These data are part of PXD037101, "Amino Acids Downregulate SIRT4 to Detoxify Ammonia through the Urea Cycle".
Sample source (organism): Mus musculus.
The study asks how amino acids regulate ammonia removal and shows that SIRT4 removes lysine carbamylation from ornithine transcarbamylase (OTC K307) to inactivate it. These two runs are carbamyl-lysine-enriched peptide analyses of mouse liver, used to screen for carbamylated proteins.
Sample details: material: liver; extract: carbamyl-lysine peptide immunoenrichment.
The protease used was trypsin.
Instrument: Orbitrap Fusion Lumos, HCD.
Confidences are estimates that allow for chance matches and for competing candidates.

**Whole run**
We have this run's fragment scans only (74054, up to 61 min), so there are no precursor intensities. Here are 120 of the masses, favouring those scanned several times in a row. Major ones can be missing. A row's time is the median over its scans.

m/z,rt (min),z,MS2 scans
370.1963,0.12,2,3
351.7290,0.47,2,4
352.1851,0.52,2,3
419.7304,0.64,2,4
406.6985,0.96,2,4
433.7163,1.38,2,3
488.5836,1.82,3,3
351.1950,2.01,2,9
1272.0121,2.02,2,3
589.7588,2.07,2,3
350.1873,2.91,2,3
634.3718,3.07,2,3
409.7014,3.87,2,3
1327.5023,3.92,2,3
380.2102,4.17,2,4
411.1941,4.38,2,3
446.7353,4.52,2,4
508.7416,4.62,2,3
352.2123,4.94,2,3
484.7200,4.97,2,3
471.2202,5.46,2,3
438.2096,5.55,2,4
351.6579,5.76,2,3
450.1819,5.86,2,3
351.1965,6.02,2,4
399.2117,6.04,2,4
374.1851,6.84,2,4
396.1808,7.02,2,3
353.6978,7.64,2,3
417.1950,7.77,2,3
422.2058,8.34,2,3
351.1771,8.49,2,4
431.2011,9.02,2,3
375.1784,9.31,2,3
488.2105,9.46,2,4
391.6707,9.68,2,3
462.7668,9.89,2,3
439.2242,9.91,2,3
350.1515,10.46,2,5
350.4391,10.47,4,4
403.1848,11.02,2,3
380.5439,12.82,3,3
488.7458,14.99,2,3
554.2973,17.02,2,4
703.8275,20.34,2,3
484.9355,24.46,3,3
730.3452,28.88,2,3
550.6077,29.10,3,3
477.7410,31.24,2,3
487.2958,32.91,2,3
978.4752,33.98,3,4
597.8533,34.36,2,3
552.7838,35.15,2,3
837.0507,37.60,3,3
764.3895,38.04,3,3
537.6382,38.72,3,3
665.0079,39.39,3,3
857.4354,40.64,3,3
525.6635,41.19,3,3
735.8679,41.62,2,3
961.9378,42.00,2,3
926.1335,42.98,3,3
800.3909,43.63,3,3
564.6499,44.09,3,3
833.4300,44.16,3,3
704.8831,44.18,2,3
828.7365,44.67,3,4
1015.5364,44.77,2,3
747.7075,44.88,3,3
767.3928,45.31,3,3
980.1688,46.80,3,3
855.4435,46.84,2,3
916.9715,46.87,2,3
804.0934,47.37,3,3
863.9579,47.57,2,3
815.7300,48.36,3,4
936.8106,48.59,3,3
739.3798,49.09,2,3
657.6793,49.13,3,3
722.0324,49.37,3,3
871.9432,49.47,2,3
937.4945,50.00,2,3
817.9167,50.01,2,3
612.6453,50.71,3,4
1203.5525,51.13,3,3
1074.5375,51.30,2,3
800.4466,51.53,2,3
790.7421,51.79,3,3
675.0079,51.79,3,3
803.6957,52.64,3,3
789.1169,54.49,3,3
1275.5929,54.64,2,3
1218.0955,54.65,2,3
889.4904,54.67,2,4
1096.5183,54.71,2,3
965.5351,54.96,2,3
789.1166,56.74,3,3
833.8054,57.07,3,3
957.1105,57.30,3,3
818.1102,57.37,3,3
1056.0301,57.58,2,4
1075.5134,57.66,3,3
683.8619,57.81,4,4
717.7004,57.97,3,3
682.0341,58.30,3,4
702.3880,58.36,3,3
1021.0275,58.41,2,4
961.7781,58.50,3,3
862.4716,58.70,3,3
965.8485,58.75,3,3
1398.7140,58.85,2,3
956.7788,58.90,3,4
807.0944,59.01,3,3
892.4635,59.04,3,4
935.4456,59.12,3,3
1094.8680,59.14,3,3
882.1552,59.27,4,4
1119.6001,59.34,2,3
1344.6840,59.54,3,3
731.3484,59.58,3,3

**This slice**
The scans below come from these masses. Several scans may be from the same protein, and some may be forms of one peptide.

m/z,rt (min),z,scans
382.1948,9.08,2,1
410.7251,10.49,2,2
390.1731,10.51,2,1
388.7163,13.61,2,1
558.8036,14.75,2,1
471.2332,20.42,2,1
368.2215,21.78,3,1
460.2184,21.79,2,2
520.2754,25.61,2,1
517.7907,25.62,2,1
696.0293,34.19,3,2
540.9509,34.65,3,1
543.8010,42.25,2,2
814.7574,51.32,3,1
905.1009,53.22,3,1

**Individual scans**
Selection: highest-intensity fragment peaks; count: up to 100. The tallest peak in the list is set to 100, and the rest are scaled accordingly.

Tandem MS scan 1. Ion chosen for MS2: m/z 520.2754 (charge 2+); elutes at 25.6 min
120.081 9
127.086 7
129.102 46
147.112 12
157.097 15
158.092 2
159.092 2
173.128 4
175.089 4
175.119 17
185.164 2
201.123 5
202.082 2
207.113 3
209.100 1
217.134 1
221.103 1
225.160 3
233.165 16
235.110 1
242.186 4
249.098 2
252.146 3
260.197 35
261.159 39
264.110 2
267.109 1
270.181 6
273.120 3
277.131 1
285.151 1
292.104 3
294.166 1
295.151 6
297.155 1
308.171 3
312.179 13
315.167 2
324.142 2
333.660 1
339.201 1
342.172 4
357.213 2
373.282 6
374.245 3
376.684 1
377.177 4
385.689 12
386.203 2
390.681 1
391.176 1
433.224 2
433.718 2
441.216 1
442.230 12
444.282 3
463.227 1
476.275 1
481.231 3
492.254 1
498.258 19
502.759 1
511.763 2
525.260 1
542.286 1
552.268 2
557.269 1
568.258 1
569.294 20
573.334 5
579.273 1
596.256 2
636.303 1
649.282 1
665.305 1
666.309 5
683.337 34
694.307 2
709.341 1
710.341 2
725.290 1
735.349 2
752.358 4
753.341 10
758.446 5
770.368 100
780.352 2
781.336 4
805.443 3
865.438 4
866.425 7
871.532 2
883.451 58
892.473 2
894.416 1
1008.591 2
Assignment: GVLSNAWHR (confidence 99%)
Fragment assignments: 770.37 -> y6, 883.45 -> y7, 129.10 -> a2, 683.34 -> y5, 569.29 -> y4, 498.26 -> y3, 175.12 -> y1, 157.10 -> b2, 312.18 -> y2, 442.23 -> y7^2, 385.69 -> y6^2, 753.34 -> y6-NH3, 866.43 -> y7-NH3, 295.15 -> y2-NH3, 270.18 -> b3, 201.12 -> internal LS, 666.31 -> y5-NH3, 752.36 -> y6-H2O, 865.44 -> b8, 342.17 -> y5^2, 242.19 -> a3, 377.18 -> y6-NH3^2, 173.13 -> internal LS-CO, 273.12 -> internal SNA, 481.23 -> y3-NH3, 433.72 -> y7-NH3^2, 433.22 -> b8^2, 202.08 -> internal SN, 386.20 -> internal LSNA, 511.76 -> precursor-NH3^2, 158.09 -> y1-NH3, 357.21 -> b4, 315.17 -> internal LSN, 159.09 -> immonium W, 552.27 -> y4-NH3, 294.17 -> y2-H2O, 339.20 -> b4-H2O, 285.15 -> y4^2, 297.16 -> internal LSN-H2O, 376.68 -> y6-H2O^2, 333.66 -> y5-NH3^2

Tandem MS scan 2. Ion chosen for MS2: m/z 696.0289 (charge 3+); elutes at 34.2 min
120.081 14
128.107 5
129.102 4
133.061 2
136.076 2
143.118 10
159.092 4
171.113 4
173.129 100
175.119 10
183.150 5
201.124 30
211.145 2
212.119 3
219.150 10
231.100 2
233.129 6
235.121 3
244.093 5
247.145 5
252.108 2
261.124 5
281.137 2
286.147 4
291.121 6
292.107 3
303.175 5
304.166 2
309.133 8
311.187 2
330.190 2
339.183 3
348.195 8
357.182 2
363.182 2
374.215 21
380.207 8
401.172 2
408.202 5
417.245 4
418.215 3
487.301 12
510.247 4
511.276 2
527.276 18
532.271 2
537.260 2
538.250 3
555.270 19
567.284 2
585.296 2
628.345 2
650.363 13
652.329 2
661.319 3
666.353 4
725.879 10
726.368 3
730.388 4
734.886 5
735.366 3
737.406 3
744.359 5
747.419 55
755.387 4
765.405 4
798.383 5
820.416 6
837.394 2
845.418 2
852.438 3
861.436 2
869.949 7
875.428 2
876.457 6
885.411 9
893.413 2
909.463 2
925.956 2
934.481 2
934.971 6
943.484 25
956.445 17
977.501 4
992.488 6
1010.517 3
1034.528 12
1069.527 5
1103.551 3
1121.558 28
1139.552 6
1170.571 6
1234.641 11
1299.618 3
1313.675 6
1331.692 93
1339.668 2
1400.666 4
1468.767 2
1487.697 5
Assignment: TVFVGNHPISGTEPYIAQR (confidence 99%)
Fragment assignments: 173.13 -> a2, 1331.69 -> y12, 747.42 -> y6, 201.12 -> b2, 1121.56 -> y10, 943.48 -> y17^2, 374.22 -> y3, 120.08 -> immonium F, 650.36 -> y5, 487.30 -> y4, 1034.53 -> y9, 1234.64 -> y11, 219.15 -> internal VF-CO, 175.12 -> y1, 725.88 -> y13-H2O^2, 309.13 -> internal GNH, 348.20 -> b3, 869.95 -> y16^2, 934.97 -> y17-NH3^2, 233.13 -> internal PY-CO, 1313.68 -> y12-H2O, 820.42 -> y15^2, 876.46 -> y7, 303.18 -> y2, 247.15 -> internal VF, 734.89 -> y13^2, 408.20 -> internal VGNH, 261.12 -> internal PY, 183.15 -> internal PI-CO, 977.50 -> y8, 730.39 -> y6-NH3, 286.15 -> y2-NH3, 666.35 -> y12^2, 755.39 -> b7, 418.22 -> b8-NH3^2, 726.37 -> y13-NH3^2, 852.44 -> b8, 235.12 -> internal HP, 1103.55 -> y10-H2O, 934.48 -> y17-H2O^2, 304.17 -> internal FVG, 252.11 -> internal NH, 1468.77 -> y13, 136.08 -> immonium Y, 1339.67 -> b13, 861.44 -> y16-NH3^2, 211.15 -> internal PI, 231.10 -> internal TE
Apparently also in the isolation window: AVDQWSTETIASHEDIER, 3+, precursor 696.33. Ions: 171.11 -> b2, 417.25 -> y3, 532.27 -> y4, 661.32 -> y5, 885.41 -> y7, 956.45 -> y8, 1069.53 -> y9, 1170.57 -> y10, 1299.62 -> y11, 1400.67 -> y12, 1487.70 -> y13

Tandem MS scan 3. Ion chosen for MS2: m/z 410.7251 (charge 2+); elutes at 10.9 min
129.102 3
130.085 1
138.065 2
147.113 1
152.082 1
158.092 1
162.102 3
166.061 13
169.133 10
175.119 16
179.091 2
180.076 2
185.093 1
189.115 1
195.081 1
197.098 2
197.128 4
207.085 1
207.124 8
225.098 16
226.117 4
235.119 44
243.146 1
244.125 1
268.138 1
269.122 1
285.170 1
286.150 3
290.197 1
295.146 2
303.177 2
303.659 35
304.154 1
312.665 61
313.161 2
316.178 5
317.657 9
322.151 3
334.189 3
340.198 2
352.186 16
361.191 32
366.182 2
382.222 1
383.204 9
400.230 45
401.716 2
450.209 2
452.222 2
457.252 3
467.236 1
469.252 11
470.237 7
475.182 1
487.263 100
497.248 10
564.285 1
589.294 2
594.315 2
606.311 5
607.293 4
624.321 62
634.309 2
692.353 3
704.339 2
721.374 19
Assignment: VPHSPQR (confidence 99%)
Fragment assignments: 487.26 -> y4, 624.32 -> y5, 312.67 -> y5^2, 400.23 -> y3, 235.12 -> internal PH, 303.66 -> y5-H2O^2, 361.19 -> y6^2, 721.37 -> y6, 352.19 -> y6-H2O^2, 225.10 -> internal HS, 175.12 -> y1, 469.25 -> y4-H2O, 169.13 -> a2, 383.20 -> y3-NH3, 207.12 -> internal PH-CO, 470.24 -> y4-NH3, 606.31 -> y5-H2O, 316.18 -> b3-H2O, 197.13 -> b2, 607.29 -> y5-NH3, 226.12 -> internal PQ, 322.15 -> internal PHS, 334.19 -> b3, 286.15 -> y2-NH3, 450.21 -> internal HSPQ, 303.18 -> y2, 401.72 -> precursor-H2O^2, 158.09 -> y1-NH3, 304.15 -> y5-NH3^2, 185.09 -> internal SP, 382.22 -> y3-H2O

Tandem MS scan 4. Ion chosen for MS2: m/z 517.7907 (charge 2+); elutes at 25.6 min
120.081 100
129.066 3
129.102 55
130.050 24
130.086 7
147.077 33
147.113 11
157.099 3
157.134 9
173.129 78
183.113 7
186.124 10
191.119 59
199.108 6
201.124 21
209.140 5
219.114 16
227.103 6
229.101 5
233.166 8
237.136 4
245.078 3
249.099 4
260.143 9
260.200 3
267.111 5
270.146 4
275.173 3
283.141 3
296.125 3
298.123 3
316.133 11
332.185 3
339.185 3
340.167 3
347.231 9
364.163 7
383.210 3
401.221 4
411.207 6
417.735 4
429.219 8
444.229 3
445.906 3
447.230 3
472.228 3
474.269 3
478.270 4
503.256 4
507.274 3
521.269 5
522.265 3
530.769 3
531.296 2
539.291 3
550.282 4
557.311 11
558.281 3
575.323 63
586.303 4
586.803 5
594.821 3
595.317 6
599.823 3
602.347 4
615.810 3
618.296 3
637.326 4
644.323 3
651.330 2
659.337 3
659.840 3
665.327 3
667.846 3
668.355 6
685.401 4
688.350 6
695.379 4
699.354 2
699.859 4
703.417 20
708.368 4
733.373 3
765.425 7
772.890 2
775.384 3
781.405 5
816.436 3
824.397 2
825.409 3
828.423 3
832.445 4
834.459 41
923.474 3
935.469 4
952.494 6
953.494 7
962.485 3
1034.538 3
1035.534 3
Assignment: SIMKPMSLK (confidence 99%)
Fragment assignments: 173.13 -> a2, 575.32 -> y5, 129.10 -> y1-H2O, 834.46 -> y7, 201.12 -> b2, 703.42 -> y6, 147.11 -> y1, 316.13 -> internal PMS, 557.31 -> b5, 347.23 -> y3, 429.22 -> internal PMSL, 183.11 -> b2-H2O, 130.09 -> y1-NH3, 688.35 -> b6, 478.27 -> y4, 417.74 -> y7^2, 685.40 -> y6-H2O, 775.38 -> b7, 260.20 -> y2, 298.12 -> internal PMS-H2O, 444.23 -> internal KPMS

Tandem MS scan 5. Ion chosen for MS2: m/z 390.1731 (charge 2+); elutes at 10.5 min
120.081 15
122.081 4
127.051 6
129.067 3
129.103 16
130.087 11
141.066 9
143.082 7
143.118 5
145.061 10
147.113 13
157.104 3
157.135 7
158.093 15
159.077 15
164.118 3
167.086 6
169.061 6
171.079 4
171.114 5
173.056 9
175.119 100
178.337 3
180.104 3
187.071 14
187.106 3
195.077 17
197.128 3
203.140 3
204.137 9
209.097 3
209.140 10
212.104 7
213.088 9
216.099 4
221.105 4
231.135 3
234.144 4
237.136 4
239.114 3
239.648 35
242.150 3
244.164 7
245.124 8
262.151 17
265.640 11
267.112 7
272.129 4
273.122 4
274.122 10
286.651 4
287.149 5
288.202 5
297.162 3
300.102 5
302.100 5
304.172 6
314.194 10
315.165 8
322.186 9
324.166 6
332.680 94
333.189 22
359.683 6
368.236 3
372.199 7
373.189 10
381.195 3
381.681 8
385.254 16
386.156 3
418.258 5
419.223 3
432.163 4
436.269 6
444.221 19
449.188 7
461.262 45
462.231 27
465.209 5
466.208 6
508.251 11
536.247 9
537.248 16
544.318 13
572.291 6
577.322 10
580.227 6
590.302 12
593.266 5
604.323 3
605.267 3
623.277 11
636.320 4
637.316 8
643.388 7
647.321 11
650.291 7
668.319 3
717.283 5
Assignment: EGMEASR (confidence 99%)
Fragment assignments: 175.12 -> y1, 462.23 -> y4, 333.19 -> y3, 444.22 -> y4-H2O, 262.15 -> y2, 158.09 -> y1-NH3, 159.08 -> a2, 187.07 -> b2, 245.12 -> y2-NH3, 650.29 -> y6, 169.06 -> b2-H2O, 300.10 -> b3-H2O, 593.27 -> y5

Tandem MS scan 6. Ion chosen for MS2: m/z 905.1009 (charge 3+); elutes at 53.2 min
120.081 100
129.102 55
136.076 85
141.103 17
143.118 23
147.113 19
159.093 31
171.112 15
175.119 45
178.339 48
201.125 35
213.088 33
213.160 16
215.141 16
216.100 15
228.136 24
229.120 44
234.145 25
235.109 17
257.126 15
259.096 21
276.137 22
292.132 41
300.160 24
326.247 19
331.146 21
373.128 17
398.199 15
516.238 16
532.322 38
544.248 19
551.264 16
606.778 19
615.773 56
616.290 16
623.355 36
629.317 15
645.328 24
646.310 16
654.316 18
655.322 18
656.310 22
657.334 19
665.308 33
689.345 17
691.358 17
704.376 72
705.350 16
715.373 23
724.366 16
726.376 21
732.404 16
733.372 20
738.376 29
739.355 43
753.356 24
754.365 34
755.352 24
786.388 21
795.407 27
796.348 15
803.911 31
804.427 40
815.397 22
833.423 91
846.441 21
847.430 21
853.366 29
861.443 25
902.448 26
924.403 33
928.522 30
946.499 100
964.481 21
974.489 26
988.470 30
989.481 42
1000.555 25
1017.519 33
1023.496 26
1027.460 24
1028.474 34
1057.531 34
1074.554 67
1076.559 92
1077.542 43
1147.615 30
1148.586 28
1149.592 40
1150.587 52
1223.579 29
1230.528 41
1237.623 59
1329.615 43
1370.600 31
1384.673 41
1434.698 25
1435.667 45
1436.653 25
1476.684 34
Assignment: KDYHIEEGEEVFYQLEGDMILR (confidence 99%)
Fragment assignments: 946.50 -> y8, 120.08 -> immonium F, 833.42 -> y7, 136.08 -> immonium Y, 704.38 -> y6, 1074.55 -> y9, 1237.62 -> y10, 615.77 -> b10^2, 175.12 -> y1, 1329.62 -> b11, 1230.53 -> b10, 1384.67 -> y11, 532.32 -> y4, 1476.68 -> b12, 1057.53 -> y9-NH3, 665.31 -> b11^2, 815.40 -> y7-H2O, 786.39 -> b6, 733.37 -> y12-H2O^2, 544.25 -> b4, 657.33 -> b5

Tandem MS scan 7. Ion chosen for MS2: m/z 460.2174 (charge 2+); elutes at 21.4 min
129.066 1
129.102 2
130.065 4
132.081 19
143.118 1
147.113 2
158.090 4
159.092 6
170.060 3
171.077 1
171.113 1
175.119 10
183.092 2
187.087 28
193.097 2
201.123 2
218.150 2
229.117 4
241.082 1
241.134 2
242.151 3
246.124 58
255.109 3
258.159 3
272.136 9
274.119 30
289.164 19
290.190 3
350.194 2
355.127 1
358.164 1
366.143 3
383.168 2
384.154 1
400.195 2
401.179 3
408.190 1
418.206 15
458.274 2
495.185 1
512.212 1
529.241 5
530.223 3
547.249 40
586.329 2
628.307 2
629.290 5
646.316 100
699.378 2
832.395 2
Assignment: SWVEENR (confidence 99%)
Fragment assignments: 646.32 -> y5, 246.12 -> a2, 547.25 -> y4, 274.12 -> b2, 289.16 -> y2, 418.21 -> y3, 175.12 -> y1, 272.14 -> y2-NH3, 159.09 -> immonium W, 529.24 -> y4-H2O, 629.29 -> y5-NH3, 229.12 -> internal VE, 158.09 -> y1-NH3, 530.22 -> y4-NH3, 401.18 -> y3-NH3, 201.12 -> internal VE-CO, 400.20 -> y3-H2O, 628.31 -> y5-H2O, 832.40 -> y6, 358.16 -> internal VEE, 408.19 -> y6-NH3^2

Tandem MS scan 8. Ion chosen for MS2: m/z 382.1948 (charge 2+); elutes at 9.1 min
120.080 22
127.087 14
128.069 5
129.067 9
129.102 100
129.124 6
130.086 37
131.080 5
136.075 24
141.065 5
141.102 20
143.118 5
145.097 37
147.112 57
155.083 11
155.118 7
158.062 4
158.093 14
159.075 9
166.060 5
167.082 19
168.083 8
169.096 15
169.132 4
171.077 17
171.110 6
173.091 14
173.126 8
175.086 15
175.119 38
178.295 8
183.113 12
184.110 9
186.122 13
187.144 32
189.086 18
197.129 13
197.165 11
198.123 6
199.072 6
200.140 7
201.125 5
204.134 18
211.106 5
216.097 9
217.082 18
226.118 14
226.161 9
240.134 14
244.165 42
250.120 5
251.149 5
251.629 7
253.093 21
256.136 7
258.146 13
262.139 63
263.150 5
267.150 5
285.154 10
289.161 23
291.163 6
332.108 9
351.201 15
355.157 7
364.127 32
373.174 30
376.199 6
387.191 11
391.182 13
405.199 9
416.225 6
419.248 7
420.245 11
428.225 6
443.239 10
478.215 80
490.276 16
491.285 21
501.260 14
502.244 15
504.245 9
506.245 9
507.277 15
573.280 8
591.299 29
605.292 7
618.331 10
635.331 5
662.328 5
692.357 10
Assignment: ATLSEDK (confidence 99%)
Fragment assignments: 129.10 -> y1-H2O, 478.22 -> y4, 262.14 -> y2, 147.11 -> y1, 130.09 -> y1-NH3, 145.10 -> a2, 373.17 -> y3-H2O, 591.30 -> y5, 502.24 -> b5, 173.09 -> b2, 391.18 -> y3, 155.08 -> b2-H2O, 332.11 -> internal SED, 573.28 -> y5-H2O

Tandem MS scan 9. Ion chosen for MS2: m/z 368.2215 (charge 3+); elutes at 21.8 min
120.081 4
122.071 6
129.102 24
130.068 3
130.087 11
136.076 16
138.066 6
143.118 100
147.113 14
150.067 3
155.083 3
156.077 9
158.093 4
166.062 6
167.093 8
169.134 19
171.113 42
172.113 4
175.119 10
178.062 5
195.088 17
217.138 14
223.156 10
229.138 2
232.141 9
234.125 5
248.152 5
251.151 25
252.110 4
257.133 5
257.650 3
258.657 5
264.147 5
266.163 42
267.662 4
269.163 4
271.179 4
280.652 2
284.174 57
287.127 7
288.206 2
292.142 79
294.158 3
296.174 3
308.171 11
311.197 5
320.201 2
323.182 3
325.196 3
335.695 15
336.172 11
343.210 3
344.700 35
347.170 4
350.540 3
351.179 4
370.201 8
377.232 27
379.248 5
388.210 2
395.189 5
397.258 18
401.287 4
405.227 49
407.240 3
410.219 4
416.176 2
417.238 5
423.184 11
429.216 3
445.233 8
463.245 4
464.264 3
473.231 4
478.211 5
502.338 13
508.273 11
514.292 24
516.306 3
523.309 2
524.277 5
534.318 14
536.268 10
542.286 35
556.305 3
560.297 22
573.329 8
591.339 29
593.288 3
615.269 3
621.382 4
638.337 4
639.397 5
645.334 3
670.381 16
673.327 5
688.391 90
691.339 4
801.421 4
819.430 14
Assignment: GHGVLHTLIR (confidence 90%)
Fragment assignments: 195.09 -> b2, 502.34 -> y4, 175.12 -> y1, 167.09 -> a2, 311.20 -> y5-H2O^2, 639.40 -> y5, 351.18 -> b4, 252.11 -> b3, 621.38 -> y5-H2O, 401.29 -> y3, 158.09 -> y1-NH3, 271.18 -> y2-NH3, 323.18 -> a4, 464.26 -> b5, 320.20 -> y5^2, 288.21 -> y2

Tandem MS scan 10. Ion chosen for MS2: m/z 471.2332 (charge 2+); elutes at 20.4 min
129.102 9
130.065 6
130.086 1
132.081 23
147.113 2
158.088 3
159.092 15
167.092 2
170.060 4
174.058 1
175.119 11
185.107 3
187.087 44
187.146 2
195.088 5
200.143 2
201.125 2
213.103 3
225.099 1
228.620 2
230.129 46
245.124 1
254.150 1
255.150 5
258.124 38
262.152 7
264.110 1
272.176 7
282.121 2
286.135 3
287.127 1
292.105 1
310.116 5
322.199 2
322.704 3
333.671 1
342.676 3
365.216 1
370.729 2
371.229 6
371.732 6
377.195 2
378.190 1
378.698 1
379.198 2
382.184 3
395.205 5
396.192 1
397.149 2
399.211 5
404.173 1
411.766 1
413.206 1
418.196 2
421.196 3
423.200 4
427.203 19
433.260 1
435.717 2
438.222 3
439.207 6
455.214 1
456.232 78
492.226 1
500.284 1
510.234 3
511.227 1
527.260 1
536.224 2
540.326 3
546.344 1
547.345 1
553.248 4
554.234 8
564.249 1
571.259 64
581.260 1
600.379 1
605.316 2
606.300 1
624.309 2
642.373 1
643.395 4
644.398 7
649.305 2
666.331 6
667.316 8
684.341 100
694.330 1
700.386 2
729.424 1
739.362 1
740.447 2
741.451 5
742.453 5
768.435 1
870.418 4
Assignment: AWLDGHSR (confidence 99%)
Fragment assignments: 684.34 -> y6, 456.23 -> y4, 571.26 -> y5, 230.13 -> a2, 258.12 -> b2, 427.20 -> y7-NH3^2, 159.09 -> immonium W, 175.12 -> y1, 667.32 -> y6-NH3, 554.23 -> y5-NH3, 262.15 -> y2, 666.33 -> y6-H2O, 439.21 -> y4-NH3, 195.09 -> internal GH, 399.21 -> y3, 310.12 -> internal DGH, 423.20 -> internal LDGH, 870.42 -> y7, 553.25 -> y5-H2O, 342.68 -> y6^2, 286.14 -> y5^2, 438.22 -> y4-H2O, 382.18 -> y3-NH3, 282.12 -> internal GHS, 228.62 -> y4^2, 397.15 -> internal DGHS, 435.72 -> y7^2, 167.09 -> internal GH-CO, 333.67 -> y6-H2O^2, 245.12 -> y2-NH3, 225.10 -> internal HS, 264.11 -> internal GHS-H2O

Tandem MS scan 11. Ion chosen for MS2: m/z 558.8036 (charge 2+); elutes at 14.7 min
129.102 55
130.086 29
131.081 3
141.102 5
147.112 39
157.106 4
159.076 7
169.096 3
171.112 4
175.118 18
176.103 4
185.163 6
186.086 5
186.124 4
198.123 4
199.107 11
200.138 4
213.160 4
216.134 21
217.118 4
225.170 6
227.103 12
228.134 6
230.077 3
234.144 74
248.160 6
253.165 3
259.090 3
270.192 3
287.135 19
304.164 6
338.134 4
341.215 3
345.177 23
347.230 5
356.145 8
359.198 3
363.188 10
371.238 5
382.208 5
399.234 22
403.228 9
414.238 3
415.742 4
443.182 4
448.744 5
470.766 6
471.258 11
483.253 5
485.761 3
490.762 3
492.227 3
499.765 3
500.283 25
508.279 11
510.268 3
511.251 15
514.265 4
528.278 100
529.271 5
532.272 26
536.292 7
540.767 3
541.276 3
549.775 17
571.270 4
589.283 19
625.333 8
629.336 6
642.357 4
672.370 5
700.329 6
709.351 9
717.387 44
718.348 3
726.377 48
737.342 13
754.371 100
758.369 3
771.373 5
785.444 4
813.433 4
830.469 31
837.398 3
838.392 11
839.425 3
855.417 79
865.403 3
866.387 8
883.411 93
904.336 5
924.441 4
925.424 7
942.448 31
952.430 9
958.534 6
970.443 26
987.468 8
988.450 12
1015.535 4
Assignment: TGQIK[Carbamidomethyl]EVER (confidence 75%)
Fragment assignments: 717.39 -> y5, 830.47 -> y6, 532.27 -> y4, 287.14 -> b3, 175.12 -> y1, 471.26 -> y7-NH3^2, 508.28 -> y8^2, 403.23 -> y3, 159.08 -> b2, 304.16 -> y2, 470.77 -> y7-H2O^2, 958.53 -> y7, 382.21 -> b4-H2O, 157.11 -> y1-H2O, 415.74 -> y6^2, 514.27 -> y4-H2O, 131.08 -> a2, 359.20 -> y5^2, 499.77 -> y8-NH3^2

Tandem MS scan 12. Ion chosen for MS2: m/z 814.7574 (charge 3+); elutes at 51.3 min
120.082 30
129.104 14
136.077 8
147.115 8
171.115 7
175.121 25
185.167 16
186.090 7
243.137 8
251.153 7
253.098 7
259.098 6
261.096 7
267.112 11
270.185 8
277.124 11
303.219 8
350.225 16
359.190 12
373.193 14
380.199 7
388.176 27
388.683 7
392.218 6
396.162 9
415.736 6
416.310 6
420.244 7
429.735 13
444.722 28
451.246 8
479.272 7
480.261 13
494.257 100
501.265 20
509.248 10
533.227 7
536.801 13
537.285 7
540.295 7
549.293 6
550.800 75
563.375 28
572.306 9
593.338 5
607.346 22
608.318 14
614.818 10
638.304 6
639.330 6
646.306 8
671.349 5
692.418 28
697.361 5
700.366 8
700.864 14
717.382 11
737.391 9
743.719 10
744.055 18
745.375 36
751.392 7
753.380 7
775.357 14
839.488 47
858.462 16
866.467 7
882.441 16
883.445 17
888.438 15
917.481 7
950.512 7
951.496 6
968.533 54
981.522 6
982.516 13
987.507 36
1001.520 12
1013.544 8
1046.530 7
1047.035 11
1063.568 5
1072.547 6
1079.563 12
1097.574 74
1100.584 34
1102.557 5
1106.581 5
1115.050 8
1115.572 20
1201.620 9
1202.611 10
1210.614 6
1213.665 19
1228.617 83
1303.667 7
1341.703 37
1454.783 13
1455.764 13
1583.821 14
Assignment: VLHEEHIELLMEEFEFLKR with an M+1 precursor (confidence 99%)
Fragment assignments: 494.26 -> b8^2, 1228.62 -> y9, 550.80 -> b9^2, 1097.57 -> y8, 968.53 -> y7, 839.49 -> y6, 1341.70 -> y10, 987.51 -> b8, 745.38 -> b6, 1100.58 -> b9, 120.08 -> immonium F, 692.42 -> y5, 563.38 -> y4, 175.12 -> y1, 607.35 -> b10^2, 1213.67 -> b10, 744.06 -> y17^3 iso1, 185.17 -> a2, 858.46 -> b7, 350.23 -> b3, 1583.82 -> y12, 373.19 -> b6^2, 608.32 -> b5, 1455.76 -> b12-H2O, 1454.78 -> y11, 429.74 -> b7^2, 1079.56 -> y8-H2O, 267.11 -> internal HE, 1047.04 -> y16^2 iso1, 277.12 -> internal EF, 614.82 -> y9^2, 743.72 -> y17^3, 737.39 -> b12^2, 303.22 -> y2, 243.14 -> internal IE, 1115.05 -> y17^2, 380.20 -> internal LHE, 479.27 -> b4, 917.48 -> y14^2, 950.51 -> y7-H2O, 1046.53 -> y16^2, 420.24 -> y6^2, 540.30 -> y8-H2O^2, 261.10 -> internal ME, 251.15 -> internal LH, 259.10 -> internal EE, 549.29 -> y8^2, 416.31 -> y3, 951.50 -> y7-NH3, 1210.61 -> y9-H2O, 671.35 -> y10^2

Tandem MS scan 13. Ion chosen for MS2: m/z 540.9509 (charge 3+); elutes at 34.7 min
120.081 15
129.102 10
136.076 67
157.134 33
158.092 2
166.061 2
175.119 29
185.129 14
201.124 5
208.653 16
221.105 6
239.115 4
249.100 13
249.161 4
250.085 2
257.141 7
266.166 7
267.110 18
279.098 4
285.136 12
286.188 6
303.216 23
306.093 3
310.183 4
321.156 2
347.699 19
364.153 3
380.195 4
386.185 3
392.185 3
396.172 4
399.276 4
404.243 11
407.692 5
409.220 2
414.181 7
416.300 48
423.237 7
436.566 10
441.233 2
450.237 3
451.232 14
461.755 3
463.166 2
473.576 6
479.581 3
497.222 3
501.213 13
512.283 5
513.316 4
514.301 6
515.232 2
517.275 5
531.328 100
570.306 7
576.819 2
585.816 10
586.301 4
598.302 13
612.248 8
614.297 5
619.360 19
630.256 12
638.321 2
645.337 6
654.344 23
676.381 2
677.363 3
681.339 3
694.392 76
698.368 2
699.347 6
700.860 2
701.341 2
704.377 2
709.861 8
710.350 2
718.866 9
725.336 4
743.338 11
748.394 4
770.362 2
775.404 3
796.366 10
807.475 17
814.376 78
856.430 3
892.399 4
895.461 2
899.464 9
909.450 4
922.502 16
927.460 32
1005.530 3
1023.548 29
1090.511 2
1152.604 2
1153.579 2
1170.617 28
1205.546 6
Assignment: ALEHFTDLYDIKR (confidence 99%)
Fragment assignments: 531.33 -> y4, 814.38 -> b7, 694.39 -> y5, 136.08 -> immonium Y, 416.30 -> y3, 157.13 -> a2, 927.46 -> b8, 1023.55 -> y8, 175.12 -> y1, 1170.62 -> y9, 303.22 -> y2, 654.34 -> y10^2, 347.70 -> y5^2, 267.11 -> internal EH, 807.48 -> y6, 922.50 -> y7, 208.65 -> y3^2, 120.08 -> immonium F, 451.23 -> b4, 185.13 -> b2, 598.30 -> b5, 249.10 -> internal EH-H2O, 501.21 -> internal HFTD, 285.14 -> internal HF, 404.24 -> y6^2, 436.57 -> y10^3, 796.37 -> b7-H2O, 585.82 -> y9^2, 718.87 -> y11^2, 899.46 -> a8, 709.86 -> y11-H2O^2, 570.31 -> a5, 423.24 -> a4, 414.18 -> internal EHF, 266.17 -> y4^2, 257.14 -> internal HF-CO, 1205.55 -> b10, 699.35 -> b6, 286.19 -> y2-NH3, 514.30 -> y4-NH3, 645.34 -> y10-H2O^2, 407.69 -> b7^2, 517.28 -> y12^3, 512.28 -> y8^2, 513.32 -> y4-H2O, 279.10 -> internal YD, 239.12 -> internal EH-CO, 380.20 -> internal LEH, 909.45 -> b8-H2O, 399.28 -> y3-NH3, 364.15 -> internal FTD, 677.36 -> y5-NH3, 775.40 -> y12^2, 1005.53 -> y8-H2O, 681.34 -> b6-H2O, 461.76 -> y7^2, 392.19 -> internal DLY, 386.19 -> internal HFT, 479.58 -> y11^3, 710.35 -> y11-NH3^2, 1153.58 -> y9-NH3, 1152.60 -> y9-H2O, 676.38 -> y5-H2O, 158.09 -> y1-NH3, 1090.51 -> b9

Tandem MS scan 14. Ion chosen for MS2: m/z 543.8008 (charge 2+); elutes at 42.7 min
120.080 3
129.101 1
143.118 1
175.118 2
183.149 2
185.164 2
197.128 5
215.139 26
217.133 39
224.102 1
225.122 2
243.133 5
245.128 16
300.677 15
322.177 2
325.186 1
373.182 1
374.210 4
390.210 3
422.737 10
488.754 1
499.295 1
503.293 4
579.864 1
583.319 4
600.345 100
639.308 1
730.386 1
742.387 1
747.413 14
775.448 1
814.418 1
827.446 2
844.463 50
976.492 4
Assignment: ELPFPLNTR (confidence 99%)
Fragment assignments: 600.35 -> y5, 844.46 -> y7, 217.13 -> internal PF-CO, 215.14 -> a2, 245.13 -> internal PF, 300.68 -> y5^2, 747.41 -> y6, 422.74 -> y7^2, 243.13 -> b2, 374.21 -> y6^2, 503.29 -> y4, 583.32 -> y5-NH3, 390.21 -> y3, 120.08 -> immonium F, 175.12 -> y1, 322.18 -> b3-H2O, 225.12 -> b2-H2O, 827.45 -> y7-NH3, 373.18 -> y3-NH3, 325.19 -> internal PLN, 730.39 -> y6-NH3

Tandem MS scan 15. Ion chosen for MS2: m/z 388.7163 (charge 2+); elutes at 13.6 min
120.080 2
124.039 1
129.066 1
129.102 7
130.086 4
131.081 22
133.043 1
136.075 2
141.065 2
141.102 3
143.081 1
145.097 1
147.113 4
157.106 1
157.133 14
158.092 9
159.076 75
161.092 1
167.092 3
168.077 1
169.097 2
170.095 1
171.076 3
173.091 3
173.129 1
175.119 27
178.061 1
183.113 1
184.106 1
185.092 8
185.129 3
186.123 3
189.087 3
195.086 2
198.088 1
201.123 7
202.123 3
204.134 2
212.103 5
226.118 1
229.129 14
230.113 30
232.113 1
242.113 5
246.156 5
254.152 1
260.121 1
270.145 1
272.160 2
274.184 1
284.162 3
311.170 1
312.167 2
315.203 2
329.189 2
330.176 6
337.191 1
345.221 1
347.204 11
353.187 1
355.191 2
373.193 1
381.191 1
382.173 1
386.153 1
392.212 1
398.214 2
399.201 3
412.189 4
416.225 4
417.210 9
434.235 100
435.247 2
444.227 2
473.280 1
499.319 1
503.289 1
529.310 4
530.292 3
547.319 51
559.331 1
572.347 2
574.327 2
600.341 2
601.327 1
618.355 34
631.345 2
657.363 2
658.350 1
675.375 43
Assignment: TGAISTAR (confidence 99%)
Fragment assignments: 434.24 -> y4, 159.08 -> b2, 547.32 -> y5, 675.38 -> y7, 618.36 -> y6, 230.11 -> b3, 175.12 -> y1, 131.08 -> a2, 229.13 -> y2-NH3, 157.13 -> internal AI-CO, 347.20 -> y3, 158.09 -> y1-NH3, 417.21 -> y4-NH3, 201.12 -> internal IS, 330.18 -> y3-NH3, 212.10 -> b3-H2O, 246.16 -> y2, 529.31 -> y5-H2O, 416.23 -> y4-H2O, 171.08 -> internal ST-H2O, 185.13 -> internal AI, 530.29 -> y5-NH3, 189.09 -> internal ST, 173.09 -> internal TA, 329.19 -> y3-H2O, 141.07 -> b2-H2O, 657.36 -> y7-H2O, 600.34 -> y6-H2O, 272.16 -> internal AIS, 183.11 -> internal IS-H2O, 173.13 -> internal IS-CO, 157.11 -> y1-H2O, 254.15 -> internal AIS-H2O, 129.07 -> internal GA, 601.33 -> y6-NH3, 161.09 -> internal ST-CO, 145.10 -> internal TA-CO, 658.35 -> y7-NH3

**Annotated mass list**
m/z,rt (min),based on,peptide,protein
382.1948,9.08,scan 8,ATLSEDK,Acad9
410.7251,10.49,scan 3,VPHSPQR,Haao
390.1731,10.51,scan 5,EGMEASR,Dcaf11
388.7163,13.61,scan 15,TGAISTAR,Suox
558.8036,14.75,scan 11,TGQIK[Carbamidomethyl]EVER (uncertain),"Cltc, if the peptide is right"
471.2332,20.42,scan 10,AWLDGHSR,Haao
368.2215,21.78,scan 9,GHGVLHTLIR,Dcaf11
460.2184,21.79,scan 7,SWVEENR,Haao
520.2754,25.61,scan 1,GVLSNAWHR,Suox
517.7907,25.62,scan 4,SIMKPMSLK,Haao
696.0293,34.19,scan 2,TVFVGNHPISGTEPYIAQR,Atp11c
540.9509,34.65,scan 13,ALEHFTDLYDIKR,Cltc
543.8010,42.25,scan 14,ELPFPLNTR,Haao
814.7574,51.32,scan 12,VLHEEHIELLMEEFEFLKR with an M+1 precursor,Blvra
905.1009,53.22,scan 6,KDYHIEEGEEVFYQLEGDMILR,Haao

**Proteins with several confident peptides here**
- Scans 1 and 15: 2 peptides of Sulfite oxidase, mitochondrial (Suox, Q8R086). These scans cover residues 286-293 and 531-539 of its 546 residues.
- Scans 3, 4, 6, 7, 10 and 14: 6 peptides of 3-hydroxyanthranilate 3,4-dioxygenase (Haao, Q78JT3). These scans cover residues 9-15, 44-65, 89-95 and 167-192 of its 286 residues.
- Scans 5 and 9: 2 peptides of DDB1- and CUL4-associated factor 11 (Dcaf11, Q91VU6). These scans cover residues 391-397 and 433-442 of its 549 residues.